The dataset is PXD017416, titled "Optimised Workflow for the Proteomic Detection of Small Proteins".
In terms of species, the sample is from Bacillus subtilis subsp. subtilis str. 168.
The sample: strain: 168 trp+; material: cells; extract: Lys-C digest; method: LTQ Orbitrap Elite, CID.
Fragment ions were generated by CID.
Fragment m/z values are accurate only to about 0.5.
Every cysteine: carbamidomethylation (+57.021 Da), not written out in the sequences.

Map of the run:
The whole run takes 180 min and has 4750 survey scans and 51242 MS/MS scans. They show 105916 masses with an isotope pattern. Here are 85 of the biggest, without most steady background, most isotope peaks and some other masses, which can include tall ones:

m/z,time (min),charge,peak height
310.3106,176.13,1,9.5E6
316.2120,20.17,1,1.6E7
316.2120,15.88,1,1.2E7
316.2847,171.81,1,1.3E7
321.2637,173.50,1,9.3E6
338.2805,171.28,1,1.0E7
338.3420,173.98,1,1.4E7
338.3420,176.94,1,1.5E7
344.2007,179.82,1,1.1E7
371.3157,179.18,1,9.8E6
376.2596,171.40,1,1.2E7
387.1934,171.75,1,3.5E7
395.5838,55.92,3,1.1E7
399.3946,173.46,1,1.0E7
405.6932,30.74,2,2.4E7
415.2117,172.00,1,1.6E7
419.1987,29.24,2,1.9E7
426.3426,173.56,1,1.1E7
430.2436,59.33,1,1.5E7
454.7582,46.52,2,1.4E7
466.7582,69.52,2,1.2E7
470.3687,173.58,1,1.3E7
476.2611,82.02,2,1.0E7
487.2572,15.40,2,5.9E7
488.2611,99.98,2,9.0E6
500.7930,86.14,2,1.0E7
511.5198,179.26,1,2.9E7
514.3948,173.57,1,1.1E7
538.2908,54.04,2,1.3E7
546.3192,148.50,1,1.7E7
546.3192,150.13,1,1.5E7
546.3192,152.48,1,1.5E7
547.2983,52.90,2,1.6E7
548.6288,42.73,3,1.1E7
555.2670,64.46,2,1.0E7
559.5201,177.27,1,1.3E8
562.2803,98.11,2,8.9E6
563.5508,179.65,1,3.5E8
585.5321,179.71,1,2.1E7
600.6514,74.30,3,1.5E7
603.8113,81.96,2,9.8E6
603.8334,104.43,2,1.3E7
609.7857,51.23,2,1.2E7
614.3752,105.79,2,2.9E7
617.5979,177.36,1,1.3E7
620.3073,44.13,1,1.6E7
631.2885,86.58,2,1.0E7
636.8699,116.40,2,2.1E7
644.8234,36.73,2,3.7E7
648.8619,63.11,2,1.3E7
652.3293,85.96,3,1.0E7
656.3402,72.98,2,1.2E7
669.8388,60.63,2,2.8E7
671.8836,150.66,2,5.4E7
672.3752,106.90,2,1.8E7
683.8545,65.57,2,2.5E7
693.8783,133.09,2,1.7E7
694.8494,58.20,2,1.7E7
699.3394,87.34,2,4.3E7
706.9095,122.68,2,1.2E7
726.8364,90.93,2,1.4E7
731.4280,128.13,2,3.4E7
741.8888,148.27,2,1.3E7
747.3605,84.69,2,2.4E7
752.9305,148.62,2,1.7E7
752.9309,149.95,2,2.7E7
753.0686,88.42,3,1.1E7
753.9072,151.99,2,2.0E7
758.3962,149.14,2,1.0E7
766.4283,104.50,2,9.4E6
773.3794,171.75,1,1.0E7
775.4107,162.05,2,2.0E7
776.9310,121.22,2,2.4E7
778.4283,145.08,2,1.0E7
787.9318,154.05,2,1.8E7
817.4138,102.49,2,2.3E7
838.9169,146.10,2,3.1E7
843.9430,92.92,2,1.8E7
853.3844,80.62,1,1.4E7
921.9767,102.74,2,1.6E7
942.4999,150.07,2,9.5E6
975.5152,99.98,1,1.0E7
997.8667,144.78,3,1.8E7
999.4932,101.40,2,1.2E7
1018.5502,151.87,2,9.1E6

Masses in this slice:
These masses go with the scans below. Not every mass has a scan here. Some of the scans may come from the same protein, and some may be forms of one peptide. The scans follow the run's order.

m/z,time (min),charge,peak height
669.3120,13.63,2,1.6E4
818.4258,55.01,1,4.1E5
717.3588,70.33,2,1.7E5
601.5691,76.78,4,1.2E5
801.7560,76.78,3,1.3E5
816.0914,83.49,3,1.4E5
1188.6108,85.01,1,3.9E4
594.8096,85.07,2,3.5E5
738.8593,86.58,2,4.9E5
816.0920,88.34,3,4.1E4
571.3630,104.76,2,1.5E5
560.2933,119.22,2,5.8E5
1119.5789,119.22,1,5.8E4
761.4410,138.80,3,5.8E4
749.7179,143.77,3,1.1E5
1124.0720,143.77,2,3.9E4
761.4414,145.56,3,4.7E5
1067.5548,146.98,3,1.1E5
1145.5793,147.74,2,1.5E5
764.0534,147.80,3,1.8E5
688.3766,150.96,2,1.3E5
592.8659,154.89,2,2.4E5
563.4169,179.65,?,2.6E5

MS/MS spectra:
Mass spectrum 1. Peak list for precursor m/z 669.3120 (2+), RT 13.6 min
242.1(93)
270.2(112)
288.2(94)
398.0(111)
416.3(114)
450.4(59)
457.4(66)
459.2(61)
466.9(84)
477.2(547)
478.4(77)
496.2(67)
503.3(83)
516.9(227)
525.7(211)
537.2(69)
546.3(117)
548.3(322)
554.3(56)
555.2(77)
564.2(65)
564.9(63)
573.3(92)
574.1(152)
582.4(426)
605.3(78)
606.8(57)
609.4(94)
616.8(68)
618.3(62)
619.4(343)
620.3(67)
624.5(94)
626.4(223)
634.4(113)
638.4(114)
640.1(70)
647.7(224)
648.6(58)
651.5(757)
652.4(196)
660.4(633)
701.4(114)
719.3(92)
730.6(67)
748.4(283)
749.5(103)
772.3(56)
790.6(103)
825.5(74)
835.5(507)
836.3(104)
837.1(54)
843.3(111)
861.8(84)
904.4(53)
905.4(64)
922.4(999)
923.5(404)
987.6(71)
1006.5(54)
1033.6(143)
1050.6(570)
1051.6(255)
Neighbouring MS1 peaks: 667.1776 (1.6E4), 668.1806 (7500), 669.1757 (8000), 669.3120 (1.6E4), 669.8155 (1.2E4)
Interpreted peaks:
| m/z | ion |
|---|---|
| 477.2 | y5+ |
| 548.3 | y6+ +A |
| 619.4 | y7+ +A |
| 748.4 | y8+ +E |
| 835.5 | y9+ +S |
| 922.4 | y10+ +S |
| 1050.6 | y11+ +Q |
| 582.4 | y12++ +I |
| 288.2 | b3+ +SSI |
| 416.3 | b4+ +Q |
| 503.3 | b5+ +S |
| 719.3 | b7+ +SE |
| 459.2 | y5-H2O+ |
| 904.4 | y10-H2O+ |
| 905.4 | y10-NH3+ |
| 516.9 | y11-H2O++ |
| 616.8 | y13-H2O++ |
| 270.2 | b3-H2O+ |
| 701.4 | b7-H2O+ |
| 772.3 | b8-H2O+ |
| 843.3 | b9-H2O+ |
| 987.6 | b11-H2O+ |
| 573.3 | b6-NH3+ or y12-H2O++ |
| 660.4 | prec-H2O++ |
| 478.4 | y5+ iso1 |
| 620.3 | y7+ iso1 |
| 749.5 | y8+ iso1 |
| 923.5 | y10+ iso1 |
| 1051.6 | y11+ iso1 |
Proposed peptide: SSIQSSEAAGSGEK
Chance of being right: 0.99
From: Methyl-accepting chemotaxis protein TlpB (tlpB, P39217)

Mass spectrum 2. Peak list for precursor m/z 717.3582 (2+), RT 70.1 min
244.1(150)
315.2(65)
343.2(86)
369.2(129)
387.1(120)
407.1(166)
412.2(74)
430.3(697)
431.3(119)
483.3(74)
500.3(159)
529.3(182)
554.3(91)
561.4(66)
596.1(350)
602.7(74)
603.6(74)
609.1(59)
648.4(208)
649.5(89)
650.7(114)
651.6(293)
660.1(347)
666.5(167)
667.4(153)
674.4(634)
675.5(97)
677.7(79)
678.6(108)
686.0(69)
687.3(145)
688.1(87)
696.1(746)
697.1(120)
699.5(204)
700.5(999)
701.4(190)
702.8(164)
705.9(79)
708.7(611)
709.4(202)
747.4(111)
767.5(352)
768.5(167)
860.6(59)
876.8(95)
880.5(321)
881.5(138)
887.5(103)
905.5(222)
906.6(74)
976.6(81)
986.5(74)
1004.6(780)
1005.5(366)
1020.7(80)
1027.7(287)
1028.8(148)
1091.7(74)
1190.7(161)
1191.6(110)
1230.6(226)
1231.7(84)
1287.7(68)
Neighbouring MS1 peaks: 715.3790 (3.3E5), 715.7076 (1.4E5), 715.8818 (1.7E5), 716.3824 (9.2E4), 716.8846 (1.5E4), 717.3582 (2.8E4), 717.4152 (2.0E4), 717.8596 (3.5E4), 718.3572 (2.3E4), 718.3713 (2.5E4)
Interpreted peaks:
| m/z | ion |
|---|---|
| 430.3 | y4+ |
| 529.3 | y5+ +V |
| 666.5 | y6+ +H |
| 767.5 | y7+ +T |
| 880.5 | y8+ +L |
| 1027.7 | y9+ +F |
| 1190.7 | y10+ +Y |
| 596.1 | y10++ |
| 660.1 | y11++ +Q |
| 244.1 | b2+ +DQ |
| 407.1 | b3+ +Y |
| 554.3 | b4+ +F |
| 905.5 | b7+ +LTH |
| 1004.6 | b8+ +V |
| 1230.6 | b10+ +PE |
| 1287.7 | b11+ +G |
| 315.2 | y3-H2O+ |
| 412.2 | y4-H2O+ |
| 648.4 | y6-H2O+ |
| 887.5 | b7-H2O+ |
| 986.5 | b8-H2O+ |
| 976.6 | a8+ |
| 708.7 | prec-H2O++ |
| 431.3 | y4+ iso1 |
| 649.5 | y6-H2O+ iso1 |
| 881.5 | y8+ iso1 |
| 906.6 | b7+ iso1 |
| 1005.5 | b8+ iso1 |
| 1028.8 | y9+ iso1 |
| 1191.6 | y10+ iso1 |
| 1231.7 | b10+ iso1 |
Proposed peptide: DQYFLTHVPEGK
Chance of being right: 0.99
From: ATP-dependent zinc metalloprotease FtsH (ftsH, P37476)

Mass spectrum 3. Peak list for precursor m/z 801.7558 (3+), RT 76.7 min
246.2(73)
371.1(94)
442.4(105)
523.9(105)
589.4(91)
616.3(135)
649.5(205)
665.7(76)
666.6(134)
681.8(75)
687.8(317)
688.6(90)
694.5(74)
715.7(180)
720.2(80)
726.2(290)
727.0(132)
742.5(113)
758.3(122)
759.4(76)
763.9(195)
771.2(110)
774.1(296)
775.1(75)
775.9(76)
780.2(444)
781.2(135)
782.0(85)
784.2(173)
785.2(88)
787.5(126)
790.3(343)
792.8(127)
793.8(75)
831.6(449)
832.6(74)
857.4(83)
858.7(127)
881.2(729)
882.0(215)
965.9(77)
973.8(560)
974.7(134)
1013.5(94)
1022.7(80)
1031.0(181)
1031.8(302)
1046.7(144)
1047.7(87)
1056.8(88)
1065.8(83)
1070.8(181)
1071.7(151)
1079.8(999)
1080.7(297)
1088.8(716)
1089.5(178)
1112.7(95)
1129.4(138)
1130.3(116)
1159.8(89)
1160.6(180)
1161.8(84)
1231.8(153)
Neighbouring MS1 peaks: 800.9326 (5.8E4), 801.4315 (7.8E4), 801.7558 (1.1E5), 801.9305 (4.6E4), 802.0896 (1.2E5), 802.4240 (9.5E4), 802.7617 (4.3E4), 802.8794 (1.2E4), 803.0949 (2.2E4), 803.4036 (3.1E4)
Interpreted peaks:
| m/z | ion |
|---|---|
| 246.2 | y2+ +VK |
| 694.5 | y6+ |
| 1046.7 | y9+ +PVR |
| 523.9 | y9++ |
| 774.1 | y14++ |
| 831.6 | y15++ +D |
| 881.2 | y16++ +V |
| 973.8 | y18++ +GK |
| 649.5 | y18+++ |
| 1031.0 | y19++ +D |
| 687.8 | y19+++ |
| 1088.8 | y20++ +D |
| 726.2 | y20+++ |
| 763.9 | y21+++ +L |
| 742.5 | b7+ |
| 857.4 | b8+ +D |
| 1079.8 | b20++ |
| 1129.4 | b21++ +V |
| 1047.7 | y9+ iso1 |
Proposed peptide: NLDDGKVDSVSVQPVRGVYEVK
Chance of being right: 0.99
From: ATP-dependent zinc metalloprotease FtsH (ftsH, P37476)

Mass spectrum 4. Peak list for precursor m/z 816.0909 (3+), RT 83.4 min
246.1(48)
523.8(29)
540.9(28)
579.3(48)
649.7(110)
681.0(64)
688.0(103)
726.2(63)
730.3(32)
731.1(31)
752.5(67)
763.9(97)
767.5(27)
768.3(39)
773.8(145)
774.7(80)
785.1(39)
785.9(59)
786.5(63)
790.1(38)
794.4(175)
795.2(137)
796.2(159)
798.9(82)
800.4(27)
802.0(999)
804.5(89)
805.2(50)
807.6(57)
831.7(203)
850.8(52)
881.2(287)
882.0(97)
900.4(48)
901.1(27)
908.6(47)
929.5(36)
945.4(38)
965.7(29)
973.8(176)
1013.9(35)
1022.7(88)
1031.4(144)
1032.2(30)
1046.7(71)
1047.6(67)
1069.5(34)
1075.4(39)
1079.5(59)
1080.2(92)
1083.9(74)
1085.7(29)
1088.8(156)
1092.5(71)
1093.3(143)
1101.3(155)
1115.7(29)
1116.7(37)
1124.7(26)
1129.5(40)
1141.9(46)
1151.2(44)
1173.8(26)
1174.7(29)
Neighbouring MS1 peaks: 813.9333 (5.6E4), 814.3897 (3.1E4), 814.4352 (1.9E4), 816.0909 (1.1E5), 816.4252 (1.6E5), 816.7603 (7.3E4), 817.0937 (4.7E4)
Against scan 3, the neutral mass is about 43.01 Da heavier. The peaks in common include scan 3's y15++, y16++, y18++, y18+++, y19++, y19+++, y20++ and y21+++. Moved by the same mass, divided by the ion's charge: scan 3's b8+ to 900.4, b20++ to 1101.3.
Interpreted peaks:
| m/z | ion |
|---|---|
| 246.1 | y2+ +VK |
| 1046.7 | y9+ |
| 1174.7 | y10+ +Q |
| 681.0 | y12++ +SV |
| 773.8 | y14++ +SV |
| 831.7 | y15++ +D |
| 881.2 | y16++ +V |
| 973.8 | y18++ +GK |
| 649.7 | y18+++ |
| 1031.4 | y19++ +D |
| 688.0 | y19+++ |
| 1088.8 | y20++ +D |
| 763.9 | y21+++ +L |
| 900.4 | b8+ |
| 798.9 | b15++ |
| 1101.3 | b20++ |
| 768.3 | b7-NH3+ |
| 1069.5 | b10-NH3+ |
Proposed peptide: [Carbamyl]-NLDDGKVDSVSVQPVRGVYEVK
Chance of being right: 0.80
From: ATP-dependent zinc metalloprotease FtsH (ftsH, P37476), if the peptide is right

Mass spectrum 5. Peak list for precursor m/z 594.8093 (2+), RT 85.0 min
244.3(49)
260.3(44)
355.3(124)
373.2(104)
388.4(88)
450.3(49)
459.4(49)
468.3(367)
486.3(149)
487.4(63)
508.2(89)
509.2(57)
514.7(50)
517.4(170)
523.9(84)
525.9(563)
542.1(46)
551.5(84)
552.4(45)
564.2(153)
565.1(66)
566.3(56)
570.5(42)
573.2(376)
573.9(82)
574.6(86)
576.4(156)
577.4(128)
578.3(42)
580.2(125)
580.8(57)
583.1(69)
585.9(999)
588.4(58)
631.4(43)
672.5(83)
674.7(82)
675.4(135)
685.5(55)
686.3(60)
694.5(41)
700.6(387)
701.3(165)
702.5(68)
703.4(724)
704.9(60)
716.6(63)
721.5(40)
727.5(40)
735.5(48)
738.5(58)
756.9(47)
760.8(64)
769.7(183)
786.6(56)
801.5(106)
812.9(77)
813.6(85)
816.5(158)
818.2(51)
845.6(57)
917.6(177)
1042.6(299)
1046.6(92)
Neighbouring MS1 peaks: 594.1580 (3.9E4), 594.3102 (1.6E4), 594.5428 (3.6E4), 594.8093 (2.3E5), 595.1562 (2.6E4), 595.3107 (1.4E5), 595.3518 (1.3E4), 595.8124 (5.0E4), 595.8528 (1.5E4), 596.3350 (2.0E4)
Interpreted peaks:
| m/z | ion |
|---|---|
| 260.3 | y2+ +IK |
| 388.4 | y3+ +Q |
| 517.4 | y4+ +E |
| 588.4 | y5+ +A |
| 703.4 | y6+ +D |
| 816.5 | y7+ +L |
| 917.6 | y8+ +T |
| 459.4 | y8++ |
| 1046.6 | y9+ +E |
| 523.9 | y9++ |
| 373.2 | b3+ +[Carbamyl]-VET |
| 486.3 | b4+ +L |
| 672.5 | b6+ +DA |
| 801.5 | b7+ +E |
| 1042.6 | b9+ +QI |
| 685.5 | y6-H2O+ |
| 355.3 | b3-H2O+ |
| 468.3 | b4-H2O+ |
| 244.3 | a2+ |
| 585.9 | prec-H2O++ |
| 487.4 | b4+ iso1 |
Proposed peptide: [Carbamyl]-VETLDAEQIK
Chance of being right: 0.90
From: ATP-dependent zinc metalloprotease FtsH (ftsH, P37476)

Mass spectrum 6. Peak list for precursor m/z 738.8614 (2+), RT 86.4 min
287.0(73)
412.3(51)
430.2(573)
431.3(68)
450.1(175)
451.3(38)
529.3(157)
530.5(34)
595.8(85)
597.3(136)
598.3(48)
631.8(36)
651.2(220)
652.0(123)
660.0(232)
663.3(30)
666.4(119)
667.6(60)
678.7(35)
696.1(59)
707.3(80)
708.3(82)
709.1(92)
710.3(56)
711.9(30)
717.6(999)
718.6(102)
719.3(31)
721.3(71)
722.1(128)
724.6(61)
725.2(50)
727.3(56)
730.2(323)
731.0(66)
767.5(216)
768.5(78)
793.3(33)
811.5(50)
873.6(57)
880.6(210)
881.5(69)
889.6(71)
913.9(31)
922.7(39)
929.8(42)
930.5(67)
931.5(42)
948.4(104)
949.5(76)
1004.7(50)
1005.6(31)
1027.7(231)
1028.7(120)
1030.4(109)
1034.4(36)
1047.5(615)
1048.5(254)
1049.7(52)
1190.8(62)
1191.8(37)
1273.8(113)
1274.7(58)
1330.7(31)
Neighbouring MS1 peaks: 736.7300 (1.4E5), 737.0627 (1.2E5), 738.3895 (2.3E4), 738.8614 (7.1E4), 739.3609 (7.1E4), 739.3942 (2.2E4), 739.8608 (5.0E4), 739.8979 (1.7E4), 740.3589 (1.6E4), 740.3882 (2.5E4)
Relative to scan 2, the neutral mass is about 43.01 Da heavier. The peaks in common include that scan's y5+, y6+, y7+, y8+, y9+, y10+, y10++ and y11++. Shifted by that mass: that scan's b2+ to 287.0, b3+ to 450.1, b4+ to 597.3, b7+ to 948.4, b8+ to 1047.5.
Interpreted peaks:
| m/z | ion |
|---|---|
| 430.2 | y4+ |
| 529.3 | y5+ +V |
| 666.4 | y6+ +H |
| 767.5 | y7+ +T |
| 880.6 | y8+ +L |
| 1027.7 | y9+ +F |
| 1190.8 | y10+ +Y |
| 595.8 | y10++ |
| 660.0 | y11++ +Q |
| 287.0 | b2+ +[Carbamyl]-DQ |
| 450.1 | b3+ +Y |
| 597.3 | b4+ +F |
| 710.3 | b5+ +L |
| 811.5 | b6+ +T |
| 948.4 | b7+ +H |
| 1047.5 | b8+ +V |
| 1273.8 | b10+ +PE |
| 1330.7 | b11+ +G |
| 412.3 | y4-H2O+ |
| 793.3 | b6-H2O+ |
| 930.5 | b7-H2O+ |
| 730.2 | prec-H2O++ |
| 431.3 | y4+ iso1 |
| 451.3 | b3+ iso1 |
| 598.3 | b4+ iso1 |
| 667.6 | y6+ iso1 |
| 768.5 | y7+ iso1 |
| 881.5 | y8+ iso1 |
| 949.5 | b7+ iso1 |
| 1028.7 | y9+ iso1 |
| 1048.5 | b8+ iso1 |
| 1191.8 | y10+ iso1 |
| 1274.7 | b10+ iso1 |
Proposed peptide: [Carbamyl]-DQYFLTHVPEGK
Chance of being right: 0.85
From: ATP-dependent zinc metalloprotease FtsH (ftsH, P37476)

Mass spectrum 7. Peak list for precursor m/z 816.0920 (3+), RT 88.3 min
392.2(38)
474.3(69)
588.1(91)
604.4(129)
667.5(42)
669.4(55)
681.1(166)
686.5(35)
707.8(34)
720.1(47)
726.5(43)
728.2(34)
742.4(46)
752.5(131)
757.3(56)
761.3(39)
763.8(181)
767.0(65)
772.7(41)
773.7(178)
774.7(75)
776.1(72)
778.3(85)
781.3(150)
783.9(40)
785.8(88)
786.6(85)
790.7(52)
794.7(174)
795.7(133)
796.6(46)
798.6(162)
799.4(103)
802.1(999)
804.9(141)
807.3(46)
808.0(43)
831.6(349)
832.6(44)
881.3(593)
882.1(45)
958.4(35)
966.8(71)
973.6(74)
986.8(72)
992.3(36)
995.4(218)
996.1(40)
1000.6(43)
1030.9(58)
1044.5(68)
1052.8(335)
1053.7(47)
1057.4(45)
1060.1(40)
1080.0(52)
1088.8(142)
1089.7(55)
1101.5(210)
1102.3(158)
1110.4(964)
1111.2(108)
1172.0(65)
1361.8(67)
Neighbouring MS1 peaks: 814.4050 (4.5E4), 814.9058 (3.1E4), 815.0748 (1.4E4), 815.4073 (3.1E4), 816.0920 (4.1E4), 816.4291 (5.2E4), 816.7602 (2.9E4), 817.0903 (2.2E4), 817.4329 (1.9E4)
Relative to scan 3, the neutral mass is about 43.01 Da heavier. The peaks in common include scan 3's y15++ and y16++. Shifted by that mass, divided by the ion's charge: that scan's y18++ to 995.4, y19++ to 1052.8, y20++ to 1110.4, y21+++ to 778.3.
Interpreted peaks:
| m/z | ion |
|---|---|
| 681.1 | y12++ |
| 831.6 | y15++ +DSV |
| 881.3 | y16++ +V |
| 966.8 | y17++ +K[Carbamyl] |
| 995.4 | y18++ +G |
| 1052.8 | y19++ +D |
| 1110.4 | y20++ +D |
| 778.3 | y21+++ +L |
| 686.5 | b6+ |
| 604.4 | b17+++ |
| 588.1 | y10++ or y16+++ |
Proposed peptide: NLDDGK[Carbamyl]VDSVSVQPVRGVYEVK
Chance of being right: 0.65
Other candidates: [Carbamyl]-NLDDGKVDSVSVQPVRGVYEVK (prob. 0.20)
Too few site-determining ions to place the modification firmly.
From: ATP-dependent zinc metalloprotease FtsH (ftsH, P37476)

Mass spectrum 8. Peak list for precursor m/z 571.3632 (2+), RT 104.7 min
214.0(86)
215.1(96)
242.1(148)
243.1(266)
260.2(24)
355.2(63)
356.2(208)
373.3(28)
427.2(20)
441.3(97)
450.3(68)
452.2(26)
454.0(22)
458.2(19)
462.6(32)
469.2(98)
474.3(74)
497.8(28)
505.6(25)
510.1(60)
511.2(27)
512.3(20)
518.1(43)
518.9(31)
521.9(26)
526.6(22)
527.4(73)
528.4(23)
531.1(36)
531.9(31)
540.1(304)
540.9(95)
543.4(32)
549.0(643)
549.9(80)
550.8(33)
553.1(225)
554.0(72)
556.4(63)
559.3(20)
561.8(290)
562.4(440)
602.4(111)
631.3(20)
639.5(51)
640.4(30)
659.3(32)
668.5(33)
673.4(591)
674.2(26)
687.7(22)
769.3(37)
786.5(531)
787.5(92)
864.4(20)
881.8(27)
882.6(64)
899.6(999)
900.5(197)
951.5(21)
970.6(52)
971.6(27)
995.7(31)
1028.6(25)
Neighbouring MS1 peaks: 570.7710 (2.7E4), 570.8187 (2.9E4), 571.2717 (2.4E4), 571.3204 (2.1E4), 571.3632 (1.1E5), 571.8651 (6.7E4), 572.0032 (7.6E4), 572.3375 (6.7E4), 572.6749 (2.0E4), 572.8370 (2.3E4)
Interpreted peaks:
| m/z | ion |
|---|---|
| 260.2 | y2+ +LK |
| 373.3 | y3+ +L |
| 474.3 | y4+ +T |
| 602.4 | y5+ +Q |
| 673.4 | y6+ +A |
| 786.5 | y7+ +I |
| 899.6 | y8+ +L |
| 450.3 | y8++ |
| 1028.6 | y9+ +E |
| 243.1 | b2+ +LE |
| 356.2 | b3+ +L |
| 469.2 | b4+ +I |
| 668.5 | b6+ +AQ |
| 995.7 | b9+ +TLL |
| 355.2 | y3-H2O+ |
| 864.4 | b8-H2O+ |
| 215.1 | a2+ |
| 441.3 | a4+ or y8-H2O++ |
| 562.4 | prec-H2O++ |
| 787.5 | y7+ iso1 |
| 900.5 | y8+ iso1 |
Proposed peptide: LELIAQTLLK
Chance of being right: 0.99
From: ATP-dependent zinc metalloprotease FtsH (ftsH, P37476)

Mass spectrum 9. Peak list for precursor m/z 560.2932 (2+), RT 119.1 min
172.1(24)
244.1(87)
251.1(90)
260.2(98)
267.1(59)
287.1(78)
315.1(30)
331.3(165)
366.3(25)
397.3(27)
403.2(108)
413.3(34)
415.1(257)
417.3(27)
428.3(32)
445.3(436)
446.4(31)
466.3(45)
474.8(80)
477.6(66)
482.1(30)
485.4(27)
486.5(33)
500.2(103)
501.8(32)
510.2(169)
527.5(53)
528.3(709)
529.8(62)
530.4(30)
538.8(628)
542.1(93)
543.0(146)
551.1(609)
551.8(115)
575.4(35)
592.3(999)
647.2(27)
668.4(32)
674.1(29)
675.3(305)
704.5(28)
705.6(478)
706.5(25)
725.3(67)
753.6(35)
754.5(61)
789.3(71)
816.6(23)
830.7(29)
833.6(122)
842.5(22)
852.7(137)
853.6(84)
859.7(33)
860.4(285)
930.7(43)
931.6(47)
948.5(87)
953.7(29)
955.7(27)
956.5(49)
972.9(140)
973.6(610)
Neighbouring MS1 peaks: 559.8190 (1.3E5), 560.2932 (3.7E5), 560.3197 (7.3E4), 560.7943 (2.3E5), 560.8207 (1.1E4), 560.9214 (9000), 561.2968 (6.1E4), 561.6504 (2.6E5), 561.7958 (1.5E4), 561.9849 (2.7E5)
Interpreted peaks:
| m/z | ion |
|---|---|
| 260.2 | y2+ +LK |
| 331.3 | y3+ +A |
| 445.3 | y4+ +N |
| 592.3 | y5+ +F |
| 705.6 | y6+ +I |
| 833.6 | y7+ +Q |
| 417.3 | y7++ |
| 948.5 | y8+ +D |
| 474.8 | y8++ |
| 172.1 | b2+ +[Carbamyl]-GA |
| 287.1 | b3+ +D |
| 415.1 | b4+ +Q |
| 528.3 | b5+ +I |
| 675.3 | b6+ +F |
| 789.3 | b7+ +N |
| 860.4 | b8+ +A |
| 973.6 | b9+ +L |
| 428.3 | y4-NH3+ |
| 575.4 | y5-NH3+ |
| 931.6 | y8-NH3+ |
| 397.3 | b4-H2O+ |
| 510.2 | b5-H2O+ |
| 842.5 | b8-H2O+ |
| 956.5 | b9-NH3+ |
| 551.1 | prec-H2O++ |
| 446.4 | y4+ iso1 |
| 706.5 | y6+ iso1 |
Proposed peptide: [Carbamyl]-GADQIFNALK
Chance of being right: 0.90
From: ATP-dependent zinc metalloprotease FtsH (ftsH, P37476)

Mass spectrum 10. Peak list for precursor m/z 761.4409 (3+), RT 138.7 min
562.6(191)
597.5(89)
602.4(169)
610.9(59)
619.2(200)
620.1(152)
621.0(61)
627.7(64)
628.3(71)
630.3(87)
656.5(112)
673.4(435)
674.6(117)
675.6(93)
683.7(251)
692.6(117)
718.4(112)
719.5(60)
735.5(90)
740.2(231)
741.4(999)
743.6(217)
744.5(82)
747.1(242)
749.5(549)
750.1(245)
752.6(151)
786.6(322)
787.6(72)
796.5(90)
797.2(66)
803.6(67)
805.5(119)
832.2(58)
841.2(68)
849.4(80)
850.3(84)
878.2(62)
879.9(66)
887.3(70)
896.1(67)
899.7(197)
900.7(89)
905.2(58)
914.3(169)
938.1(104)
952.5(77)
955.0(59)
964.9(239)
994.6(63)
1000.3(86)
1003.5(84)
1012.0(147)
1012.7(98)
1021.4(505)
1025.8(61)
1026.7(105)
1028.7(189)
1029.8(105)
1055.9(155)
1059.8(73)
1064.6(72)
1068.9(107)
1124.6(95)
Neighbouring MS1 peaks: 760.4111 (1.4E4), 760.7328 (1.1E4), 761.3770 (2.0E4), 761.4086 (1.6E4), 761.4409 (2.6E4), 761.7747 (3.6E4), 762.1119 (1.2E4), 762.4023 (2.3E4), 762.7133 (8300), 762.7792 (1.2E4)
Against scan 8, this peptide measures about 1140.59 Da heavier. Recurring here: that scan's y5+, y6+, y7+, y8+ and y9+.
Interpreted peaks:
| m/z | ion |
|---|---|
| 602.4 | y5+ |
| 673.4 | y6+ +A |
| 786.6 | y7+ +I |
| 899.7 | y8+ +L |
| 1028.7 | y9+ +E |
| 914.3 | y15++ |
| 964.9 | y16++ +T |
| 1021.4 | y17++ +L |
| 692.6 | b11++ |
| 805.5 | b13++ +LI |
| 656.5 | y6-NH3+ |
| 952.5 | b8-H2O+ |
| 562.6 | b9-H2O++ or y10-H2O++ |
| 1068.9 | b18++ or y18-H2O++ |
| 674.6 | y6+ iso1 |
| 787.6 | y7+ iso1 |
| 900.7 | y8+ iso1 |
| 1029.8 | y9+ iso1 |
Proposed peptide: QILTENRDK[Carbamyl]LELIAQTLLK
Chance of being right: 0.80
From: ATP-dependent zinc metalloprotease FtsH (ftsH, P37476), if the peptide is right

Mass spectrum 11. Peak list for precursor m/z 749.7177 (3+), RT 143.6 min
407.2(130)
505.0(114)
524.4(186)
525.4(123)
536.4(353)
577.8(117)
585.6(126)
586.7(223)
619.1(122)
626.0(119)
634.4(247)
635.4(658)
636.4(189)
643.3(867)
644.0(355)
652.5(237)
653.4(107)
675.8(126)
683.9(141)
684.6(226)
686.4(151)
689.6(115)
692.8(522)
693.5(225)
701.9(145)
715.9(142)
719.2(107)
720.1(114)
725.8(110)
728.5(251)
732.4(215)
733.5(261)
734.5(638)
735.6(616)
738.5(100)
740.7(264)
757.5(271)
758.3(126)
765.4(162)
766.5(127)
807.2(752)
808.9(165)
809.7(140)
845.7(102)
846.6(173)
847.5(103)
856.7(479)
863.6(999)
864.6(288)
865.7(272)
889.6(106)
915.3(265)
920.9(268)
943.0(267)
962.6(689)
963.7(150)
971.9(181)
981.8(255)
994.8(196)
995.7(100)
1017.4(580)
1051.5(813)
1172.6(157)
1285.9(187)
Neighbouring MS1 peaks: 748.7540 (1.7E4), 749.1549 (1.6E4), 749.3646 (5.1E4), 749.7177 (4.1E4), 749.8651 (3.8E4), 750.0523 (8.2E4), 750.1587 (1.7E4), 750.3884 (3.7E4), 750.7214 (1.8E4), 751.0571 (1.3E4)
Interpreted peaks:
| m/z | ion |
|---|---|
| 407.2 | y3+ +FLK |
| 536.4 | y4+ +E |
| 635.4 | y5+ +V |
| 734.5 | y6+ +V |
| 863.6 | y7+ +E |
| 962.6 | y8+ +V |
| 981.8 | y17++ |
| 1017.4 | y18++ +A |
| 1172.6 | b11+ |
| 586.7 | b11++ |
| 643.3 | b12++ +L |
| 692.8 | b13++ +V |
| 757.5 | b14++ +E |
| 807.2 | b15++ +V |
| 856.7 | b16++ +V |
| 920.9 | b17++ +E |
| 994.8 | b18++ +F |
| 1051.5 | b19++ +L |
| 846.6 | y7-NH3+ |
| 577.8 | b11-H2O++ |
| 634.4 | b12-H2O++ |
| 683.9 | b13-H2O++ |
| 636.4 | y5+ iso1 |
| 847.5 | y7-NH3+ iso1 |
| 864.6 | y7+ iso1 |
| 963.7 | y8+ iso1 |
Proposed peptide: DVAGADEEKQELVEVVEFLK
Chance of being right: 0.99
From: ATP-dependent zinc metalloprotease FtsH (ftsH, P37476)

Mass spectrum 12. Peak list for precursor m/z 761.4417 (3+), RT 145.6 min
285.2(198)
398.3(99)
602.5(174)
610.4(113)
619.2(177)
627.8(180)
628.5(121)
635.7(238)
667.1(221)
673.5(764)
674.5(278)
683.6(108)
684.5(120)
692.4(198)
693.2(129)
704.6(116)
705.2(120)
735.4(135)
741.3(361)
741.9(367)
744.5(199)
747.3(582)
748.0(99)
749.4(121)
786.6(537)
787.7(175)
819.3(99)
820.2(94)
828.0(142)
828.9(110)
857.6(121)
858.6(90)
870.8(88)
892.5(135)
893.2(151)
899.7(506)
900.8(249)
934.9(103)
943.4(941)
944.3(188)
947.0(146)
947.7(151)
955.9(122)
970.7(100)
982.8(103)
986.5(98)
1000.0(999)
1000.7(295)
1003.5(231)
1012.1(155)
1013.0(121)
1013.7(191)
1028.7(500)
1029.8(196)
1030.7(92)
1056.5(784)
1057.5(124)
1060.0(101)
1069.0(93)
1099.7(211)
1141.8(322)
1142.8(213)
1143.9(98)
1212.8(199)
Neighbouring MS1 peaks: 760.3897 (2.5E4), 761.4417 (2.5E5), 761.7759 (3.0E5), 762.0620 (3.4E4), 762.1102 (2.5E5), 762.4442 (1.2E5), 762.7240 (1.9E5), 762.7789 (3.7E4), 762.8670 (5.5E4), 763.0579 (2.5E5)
Against scan 8, the neutral mass is about 1140.59 Da heavier. The peaks in common include that scan's y5+, y6+, y7+, y8+ and y9+.
Interpreted peaks:
| m/z | ion |
|---|---|
| 602.5 | y5+ |
| 673.5 | y6+ +A |
| 786.6 | y7+ +I |
| 899.7 | y8+ +L |
| 1028.7 | y9+ +E |
| 1141.8 | y10+ +L |
| 635.7 | y11++ +K |
| 828.0 | y14++ +NRD |
| 892.5 | y15++ +E |
| 943.4 | y16++ +T |
| 1000.0 | y17++ +L |
| 1056.5 | y18++ +I |
| 285.2 | b2+ +[Carbamyl]-QI |
| 398.3 | b3+ +L |
| 1013.7 | b8+ |
| 692.4 | b11++ +KLE |
| 955.9 | b16++ |
| 1012.1 | b17++ +L |
| 1069.0 | b18++ +L |
| 610.4 | b5-H2O+ |
| 683.6 | b11-H2O++ |
| 674.5 | y6+ iso1 |
| 787.7 | y7+ iso1 |
| 900.8 | y8+ iso1 |
| 1029.8 | y9+ iso1 |
| 1142.8 | y10+ iso1 |
Proposed peptide: [Carbamyl]-QILTENRDKLELIAQTLLK
Chance of being right: 0.85
From: ATP-dependent zinc metalloprotease FtsH (ftsH, P37476)

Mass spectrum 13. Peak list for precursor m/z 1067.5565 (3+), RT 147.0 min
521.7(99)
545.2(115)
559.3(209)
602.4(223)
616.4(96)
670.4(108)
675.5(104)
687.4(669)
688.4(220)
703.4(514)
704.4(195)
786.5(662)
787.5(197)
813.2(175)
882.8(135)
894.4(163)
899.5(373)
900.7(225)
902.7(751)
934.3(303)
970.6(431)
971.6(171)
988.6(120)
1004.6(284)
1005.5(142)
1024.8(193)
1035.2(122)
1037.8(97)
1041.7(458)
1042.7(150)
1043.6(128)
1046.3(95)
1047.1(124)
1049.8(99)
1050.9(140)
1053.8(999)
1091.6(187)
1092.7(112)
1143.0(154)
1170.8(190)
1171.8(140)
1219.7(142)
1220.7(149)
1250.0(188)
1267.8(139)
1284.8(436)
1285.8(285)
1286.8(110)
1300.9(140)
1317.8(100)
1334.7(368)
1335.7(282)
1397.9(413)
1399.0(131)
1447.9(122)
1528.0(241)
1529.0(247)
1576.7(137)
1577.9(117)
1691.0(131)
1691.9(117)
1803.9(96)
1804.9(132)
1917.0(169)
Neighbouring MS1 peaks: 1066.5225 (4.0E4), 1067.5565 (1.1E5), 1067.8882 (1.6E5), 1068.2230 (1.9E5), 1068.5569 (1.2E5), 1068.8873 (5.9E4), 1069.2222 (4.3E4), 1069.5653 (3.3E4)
Interpreted peaks:
| m/z | ion |
|---|---|
| 545.2 | y4+ |
| 616.4 | y5+ +A |
| 687.4 | y6+ +A |
| 786.5 | y7+ +V |
| 899.5 | y8+ +L |
| 970.6 | y9+ +A |
| 1041.7 | y10+ +A |
| 521.7 | y10++ |
| 1170.8 | y11+ +E |
| 1284.8 | y12+ +N |
| 1397.9 | y13+ +L |
| 813.2 | y15++ +NL |
| 934.3 | y17++ +LE |
| 1250.0 | y24++ |
| 602.4 | b5+ |
| 703.4 | b6+ +T |
| 1004.6 | b9+ +PGF |
| 1091.6 | b10+ +S |
| 1219.7 | b12+ +GA |
| 1334.7 | b13+ +D |
| 1447.9 | b14+ +L |
| 1576.7 | b15+ +E |
| 1803.9 | b17+ +NL |
| 902.7 | b17++ |
| 1917.0 | b18+ +L |
| 1528.0 | b29++ |
| 670.4 | y6-NH3+ |
| 1267.8 | y12-NH3+ |
| 688.4 | y6+ iso1 |
| 704.4 | b6+ iso1 |
| 787.5 | y7+ iso1 |
| 900.7 | y8+ iso1 |
| 971.6 | y9+ iso1 |
| 1005.5 | b9+ iso1 |
| 1042.7 | y10+ iso1 |
| 1092.7 | b10+ iso1 |
| 1171.8 | y11+ iso1 |
| 1285.8 | y12+ iso1 |
| 1335.7 | b13+ iso1 |
| 1399.0 | y13+ iso1 |
| 1577.9 | b15+ iso1 |
| 1804.9 | b17+ iso1 |
Proposed peptide: [Carbamyl]-SIAMRTPGFSGADLENLLNEAALVAARQNK
Chance of being right: 0.70
From: ATP-dependent zinc metalloprotease FtsH (ftsH, P37476), if the peptide is right

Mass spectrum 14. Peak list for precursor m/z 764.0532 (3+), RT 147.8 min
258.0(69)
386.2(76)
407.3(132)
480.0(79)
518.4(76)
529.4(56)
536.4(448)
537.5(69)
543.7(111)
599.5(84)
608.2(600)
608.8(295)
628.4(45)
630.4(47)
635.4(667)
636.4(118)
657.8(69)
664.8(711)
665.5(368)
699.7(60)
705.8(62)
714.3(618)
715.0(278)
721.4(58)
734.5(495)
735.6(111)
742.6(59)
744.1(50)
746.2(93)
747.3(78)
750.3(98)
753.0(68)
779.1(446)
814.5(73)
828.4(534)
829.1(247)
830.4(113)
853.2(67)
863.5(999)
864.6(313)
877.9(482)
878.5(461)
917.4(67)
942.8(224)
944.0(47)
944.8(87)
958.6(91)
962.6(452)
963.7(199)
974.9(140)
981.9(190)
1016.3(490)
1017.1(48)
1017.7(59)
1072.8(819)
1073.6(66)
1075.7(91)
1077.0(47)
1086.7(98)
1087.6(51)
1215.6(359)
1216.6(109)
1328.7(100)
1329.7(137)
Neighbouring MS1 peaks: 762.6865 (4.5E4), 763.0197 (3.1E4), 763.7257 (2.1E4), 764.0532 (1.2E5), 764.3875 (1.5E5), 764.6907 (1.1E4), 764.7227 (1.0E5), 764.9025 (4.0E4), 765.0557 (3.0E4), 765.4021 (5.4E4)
Interpreted peaks:
| m/z | ion |
|---|---|
| 407.3 | y3+ +FLK |
| 536.4 | y4+ +E |
| 635.4 | y5+ +V |
| 734.5 | y6+ +V |
| 863.5 | y7+ +E |
| 962.6 | y8+ +V |
| 1075.7 | y9+ +L |
| 917.4 | y15++ |
| 981.9 | y17++ +GA |
| 258.0 | b2+ +[Carbamyl]-DV |
| 386.2 | b4+ +AG |
| 830.4 | b8+ |
| 480.0 | b9++ +K |
| 543.7 | b10++ +Q |
| 1215.6 | b11+ +E |
| 608.2 | b11++ |
| 1328.7 | b12+ +L |
| 664.8 | b12++ |
| 714.3 | b13++ +V |
| 779.1 | b14++ +E |
| 828.4 | b15++ +V |
| 877.9 | b16++ +V |
| 942.8 | b17++ +E |
| 1016.3 | b18++ +F |
| 1072.8 | b19++ +L |
| 518.4 | y4-H2O+ |
| 599.5 | b11-H2O++ |
| 537.5 | y4+ iso1 |
| 636.4 | y5+ iso1 |
| 735.6 | y6+ iso1 |
| 864.6 | y7+ iso1 |
| 963.7 | y8+ iso1 |
| 1216.6 | b11+ iso1 |
Proposed peptide: [Carbamyl]-DVAGADEEKQELVEVVEFLK
Chance of being right: 0.45
Other candidates: DVAGADEEK[Carbamyl]QELVEVVEFLK (prob. 0.10)
Too few site-determining ions to place the modification firmly.
From: ATP-dependent zinc metalloprotease FtsH (ftsH, P37476), if the peptide is right

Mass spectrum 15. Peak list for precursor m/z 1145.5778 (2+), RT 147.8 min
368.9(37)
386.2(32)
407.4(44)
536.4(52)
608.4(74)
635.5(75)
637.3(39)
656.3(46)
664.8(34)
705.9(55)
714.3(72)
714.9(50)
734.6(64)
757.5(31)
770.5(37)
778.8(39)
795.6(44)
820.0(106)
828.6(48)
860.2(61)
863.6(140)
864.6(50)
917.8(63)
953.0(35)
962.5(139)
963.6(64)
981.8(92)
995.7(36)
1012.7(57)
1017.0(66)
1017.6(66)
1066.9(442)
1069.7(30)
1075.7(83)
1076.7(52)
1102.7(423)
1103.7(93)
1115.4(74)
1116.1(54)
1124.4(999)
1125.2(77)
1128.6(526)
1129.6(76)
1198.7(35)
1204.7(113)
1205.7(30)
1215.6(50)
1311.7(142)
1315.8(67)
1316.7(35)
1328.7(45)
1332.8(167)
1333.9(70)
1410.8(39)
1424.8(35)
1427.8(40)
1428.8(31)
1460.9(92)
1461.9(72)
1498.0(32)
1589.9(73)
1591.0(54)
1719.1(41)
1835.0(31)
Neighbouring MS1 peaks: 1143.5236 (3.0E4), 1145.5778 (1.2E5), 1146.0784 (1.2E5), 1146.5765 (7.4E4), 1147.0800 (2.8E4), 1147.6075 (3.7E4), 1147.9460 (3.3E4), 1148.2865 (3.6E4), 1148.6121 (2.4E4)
Against scan 11, the neutral mass is about 43.01 Da heavier. Recurring here: that scan's y3+, y4+, y5+, y6+, y7+, y8+, y17++ and y18++. Moved by the same mass: that scan's b11+ to 1215.6.
Interpreted peaks:
| m/z | ion |
|---|---|
| 407.4 | y3+ +FLK |
| 536.4 | y4+ +E |
| 635.5 | y5+ +V |
| 734.6 | y6+ +V |
| 863.6 | y7+ +E |
| 962.5 | y8+ +V |
| 1075.7 | y9+ +L |
| 1204.7 | y10+ +E |
| 1332.8 | y11+ +Q |
| 1460.9 | y12+ +K |
| 1589.9 | y13+ +E |
| 795.6 | y13++ |
| 1719.1 | y14+ +E |
| 860.2 | y14++ |
| 953.0 | y16++ +AD |
| 981.8 | y17++ +G |
| 1017.0 | y18++ +A |
| 1066.9 | y19++ +V |
| 386.2 | b4+ |
| 1215.6 | b11+ |
| 1328.7 | b12+ +L |
| 1427.8 | b13+ +V |
| 1315.8 | y11-NH3+ |
| 1311.7 | b12-NH3+ |
| 1410.8 | b13-NH3+ |
| 864.6 | y7+ iso1 |
| 963.6 | y8+ iso1 |
| 1076.7 | y9+ iso1 |
| 1205.7 | y10+ iso1 |
| 1316.7 | y11-NH3+ iso1 |
| 1333.9 | y11+ iso1 |
| 1428.8 | b13+ iso1 |
| 1461.9 | y12+ iso1 |
| 1591.0 | y13+ iso1 |
Proposed peptide: [Carbamyl]-DVAGADEEKQELVEVVEFLK
Chance of being right: 0.80
From: ATP-dependent zinc metalloprotease FtsH (ftsH, P37476), if the peptide is right

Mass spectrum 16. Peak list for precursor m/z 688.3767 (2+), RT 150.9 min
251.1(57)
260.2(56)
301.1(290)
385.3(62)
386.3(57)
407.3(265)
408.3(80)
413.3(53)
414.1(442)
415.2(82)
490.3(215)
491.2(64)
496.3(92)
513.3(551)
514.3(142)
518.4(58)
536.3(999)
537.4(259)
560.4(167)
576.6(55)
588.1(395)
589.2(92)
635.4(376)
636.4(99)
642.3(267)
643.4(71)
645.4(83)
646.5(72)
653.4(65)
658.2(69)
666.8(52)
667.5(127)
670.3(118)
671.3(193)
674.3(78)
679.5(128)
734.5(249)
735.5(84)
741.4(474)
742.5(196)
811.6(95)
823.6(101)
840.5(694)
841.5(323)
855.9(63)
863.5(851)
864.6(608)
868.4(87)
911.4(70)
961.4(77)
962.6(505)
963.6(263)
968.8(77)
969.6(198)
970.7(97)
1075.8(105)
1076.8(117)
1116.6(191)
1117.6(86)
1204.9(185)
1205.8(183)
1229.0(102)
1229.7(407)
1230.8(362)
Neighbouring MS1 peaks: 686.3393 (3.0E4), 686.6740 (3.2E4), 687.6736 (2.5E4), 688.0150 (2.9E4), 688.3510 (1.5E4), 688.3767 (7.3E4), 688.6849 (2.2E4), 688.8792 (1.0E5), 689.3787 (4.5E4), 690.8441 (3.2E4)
Relative to scan 11, this peptide measures about 871.39 Da lighter. Recurring here: that scan's y3+, y4+, y5+, y6+, y7+ and y8+. Moved by the same mass: scan 11's b11+ to 301.1 (b2+ here).
Interpreted peaks:
| m/z | ion |
|---|---|
| 260.2 | y2+ +LK |
| 407.3 | y3+ +F |
| 536.3 | y4+ +E |
| 635.4 | y5+ +V |
| 734.5 | y6+ +V |
| 863.5 | y7+ +E |
| 962.6 | y8+ +V |
| 1075.8 | y9+ +L |
| 1204.9 | y10+ +E |
| 301.1 | b2+ +[Carbamyl]-QE |
| 414.1 | b3+ +L |
| 513.3 | b4+ +V |
| 642.3 | b5+ +E |
| 741.4 | b6+ +V |
| 840.5 | b7+ +V |
| 969.6 | b8+ +E |
| 1116.6 | b9+ +F |
| 1229.7 | b10+ +L |
| 518.4 | y4-H2O+ |
| 496.3 | b4-NH3+ |
| 679.5 | prec-H2O++ |
| 408.3 | y3+ iso1 |
| 415.2 | b3+ iso1 |
| 514.3 | b4+ iso1 |
| 537.4 | y4+ iso1 |
| 636.4 | y5+ iso1 |
| 643.4 | b5+ iso1 |
| 735.5 | y6+ iso1 |
| 742.5 | b6+ iso1 |
| 841.5 | b7+ iso1 |
| 864.6 | y7+ iso1 |
| 963.6 | y8+ iso1 |
| 970.7 | b8+ iso1 |
| 1117.6 | b9+ iso1 |
| 1230.8 | b10+ iso1 |
Proposed peptide: [Carbamyl]-QELVEVVEFLK
Chance of being right: 0.90
From: ATP-dependent zinc metalloprotease FtsH (ftsH, P37476)

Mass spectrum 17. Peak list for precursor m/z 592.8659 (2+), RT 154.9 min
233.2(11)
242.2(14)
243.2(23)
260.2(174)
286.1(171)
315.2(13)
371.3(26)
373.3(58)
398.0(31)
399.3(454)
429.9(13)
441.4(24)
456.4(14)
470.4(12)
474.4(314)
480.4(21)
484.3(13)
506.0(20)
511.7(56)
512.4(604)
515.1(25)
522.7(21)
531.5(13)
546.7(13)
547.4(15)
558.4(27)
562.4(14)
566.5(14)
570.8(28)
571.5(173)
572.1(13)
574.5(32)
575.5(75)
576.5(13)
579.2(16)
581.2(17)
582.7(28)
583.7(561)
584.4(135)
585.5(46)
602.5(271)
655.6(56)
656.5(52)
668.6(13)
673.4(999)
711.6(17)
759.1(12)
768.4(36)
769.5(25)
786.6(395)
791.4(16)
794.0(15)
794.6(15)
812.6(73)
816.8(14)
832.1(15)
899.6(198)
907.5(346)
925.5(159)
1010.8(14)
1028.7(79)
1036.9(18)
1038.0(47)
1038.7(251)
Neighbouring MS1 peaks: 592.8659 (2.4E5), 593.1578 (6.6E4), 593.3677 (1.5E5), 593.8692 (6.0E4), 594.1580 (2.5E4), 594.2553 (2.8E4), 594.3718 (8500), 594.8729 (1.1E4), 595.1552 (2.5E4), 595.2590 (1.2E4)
Against scan 8, the neutral mass is about 43.01 Da heavier. Recurring here: that scan's y2+, y3+, y4+, y5+, y6+, y7+, y8+ and y9+. Moved by the same mass: that scan's b2+ to 286.1, b3+ to 399.3, b4+ to 512.4, b9+ to 1038.7.
Interpreted peaks:
| m/z | ion |
|---|---|
| 260.2 | y2+ +LK |
| 373.3 | y3+ +L |
| 474.4 | y4+ +T |
| 602.5 | y5+ +Q |
| 673.4 | y6+ +A |
| 786.6 | y7+ +I |
| 899.6 | y8+ +L |
| 1028.7 | y9+ +E |
| 286.1 | b2+ +[Carbamyl]-LE |
| 399.3 | b3+ +L |
| 512.4 | b4+ +I |
| 812.6 | b7+ +AQT |
| 925.5 | b8+ +L |
| 1038.7 | b9+ +L |
| 243.2 | y2-NH3+ |
| 655.6 | y6-H2O+ |
| 441.4 | y8-H2O++ |
| 506.0 | y9-H2O++ |
| 907.5 | b8-H2O+ |
| 371.3 | a3+ |
| 583.7 | prec-H2O++ |
Proposed peptide: [Carbamyl]-LELIAQTLLK
Chance of being right: 0.90
From: ATP-dependent zinc metalloprotease FtsH (ftsH, P37476)

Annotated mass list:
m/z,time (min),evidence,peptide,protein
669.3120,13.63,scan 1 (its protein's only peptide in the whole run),SSIQSSEAAGSGEK,tlpB (rests on one peptide)
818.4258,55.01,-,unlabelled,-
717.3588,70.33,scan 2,DQYFLTHVPEGK,ftsH
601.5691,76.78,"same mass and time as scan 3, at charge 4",NLDDGKVDSVSVQPVRGVYEVK,ftsH
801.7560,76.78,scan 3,NLDDGKVDSVSVQPVRGVYEVK,ftsH
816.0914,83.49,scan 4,[Carbamyl]-NLDDGKVDSVSVQPVRGVYEVK (uncertain),"ftsH, if the peptide is right"
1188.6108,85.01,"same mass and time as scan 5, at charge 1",[Carbamyl]-VETLDAEQIK,ftsH
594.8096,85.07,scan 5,[Carbamyl]-VETLDAEQIK,ftsH
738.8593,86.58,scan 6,[Carbamyl]-DQYFLTHVPEGK,ftsH
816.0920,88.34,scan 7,NLDDGK[Carbamyl]VDSVSVQPVRGVYEVK (site uncertain),ftsH
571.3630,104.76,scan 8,LELIAQTLLK,ftsH
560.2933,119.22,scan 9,[Carbamyl]-GADQIFNALK,ftsH
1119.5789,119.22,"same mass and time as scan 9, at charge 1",[Carbamyl]-GADQIFNALK,ftsH
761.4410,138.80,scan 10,QILTENRDK[Carbamyl]LELIAQTLLK (uncertain),"ftsH, if the peptide is right"
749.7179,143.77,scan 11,DVAGADEEKQELVEVVEFLK,ftsH
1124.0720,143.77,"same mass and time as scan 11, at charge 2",DVAGADEEKQELVEVVEFLK,ftsH
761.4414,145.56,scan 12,[Carbamyl]-QILTENRDKLELIAQTLLK,ftsH
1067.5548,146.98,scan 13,[Carbamyl]-SIAMRTPGFSGADLENLLNEAALVAARQNK (uncertain),"ftsH, if the peptide is right"
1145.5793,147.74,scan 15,[Carbamyl]-DVAGADEEKQELVEVVEFLK (uncertain),"ftsH, if the peptide is right"
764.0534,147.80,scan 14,[Carbamyl]-DVAGADEEKQELVEVVEFLK (only a guess),"ftsH, if the peptide is right"
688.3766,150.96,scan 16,[Carbamyl]-QELVEVVEFLK,ftsH
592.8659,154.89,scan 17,[Carbamyl]-LELIAQTLLK,ftsH
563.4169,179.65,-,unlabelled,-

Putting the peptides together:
- Scans 2, 3, 5, 6, 7, 8, 9, 11, 12, 16 and 17: 8 peptides of ATP-dependent zinc metalloprotease FtsH (ftsH, P37476). These scans cover residues 43-64, 73-94, 162-181 and 570-598 of its 637 residues. Scans 4, 10, 13, 14 and 15 may belong here too.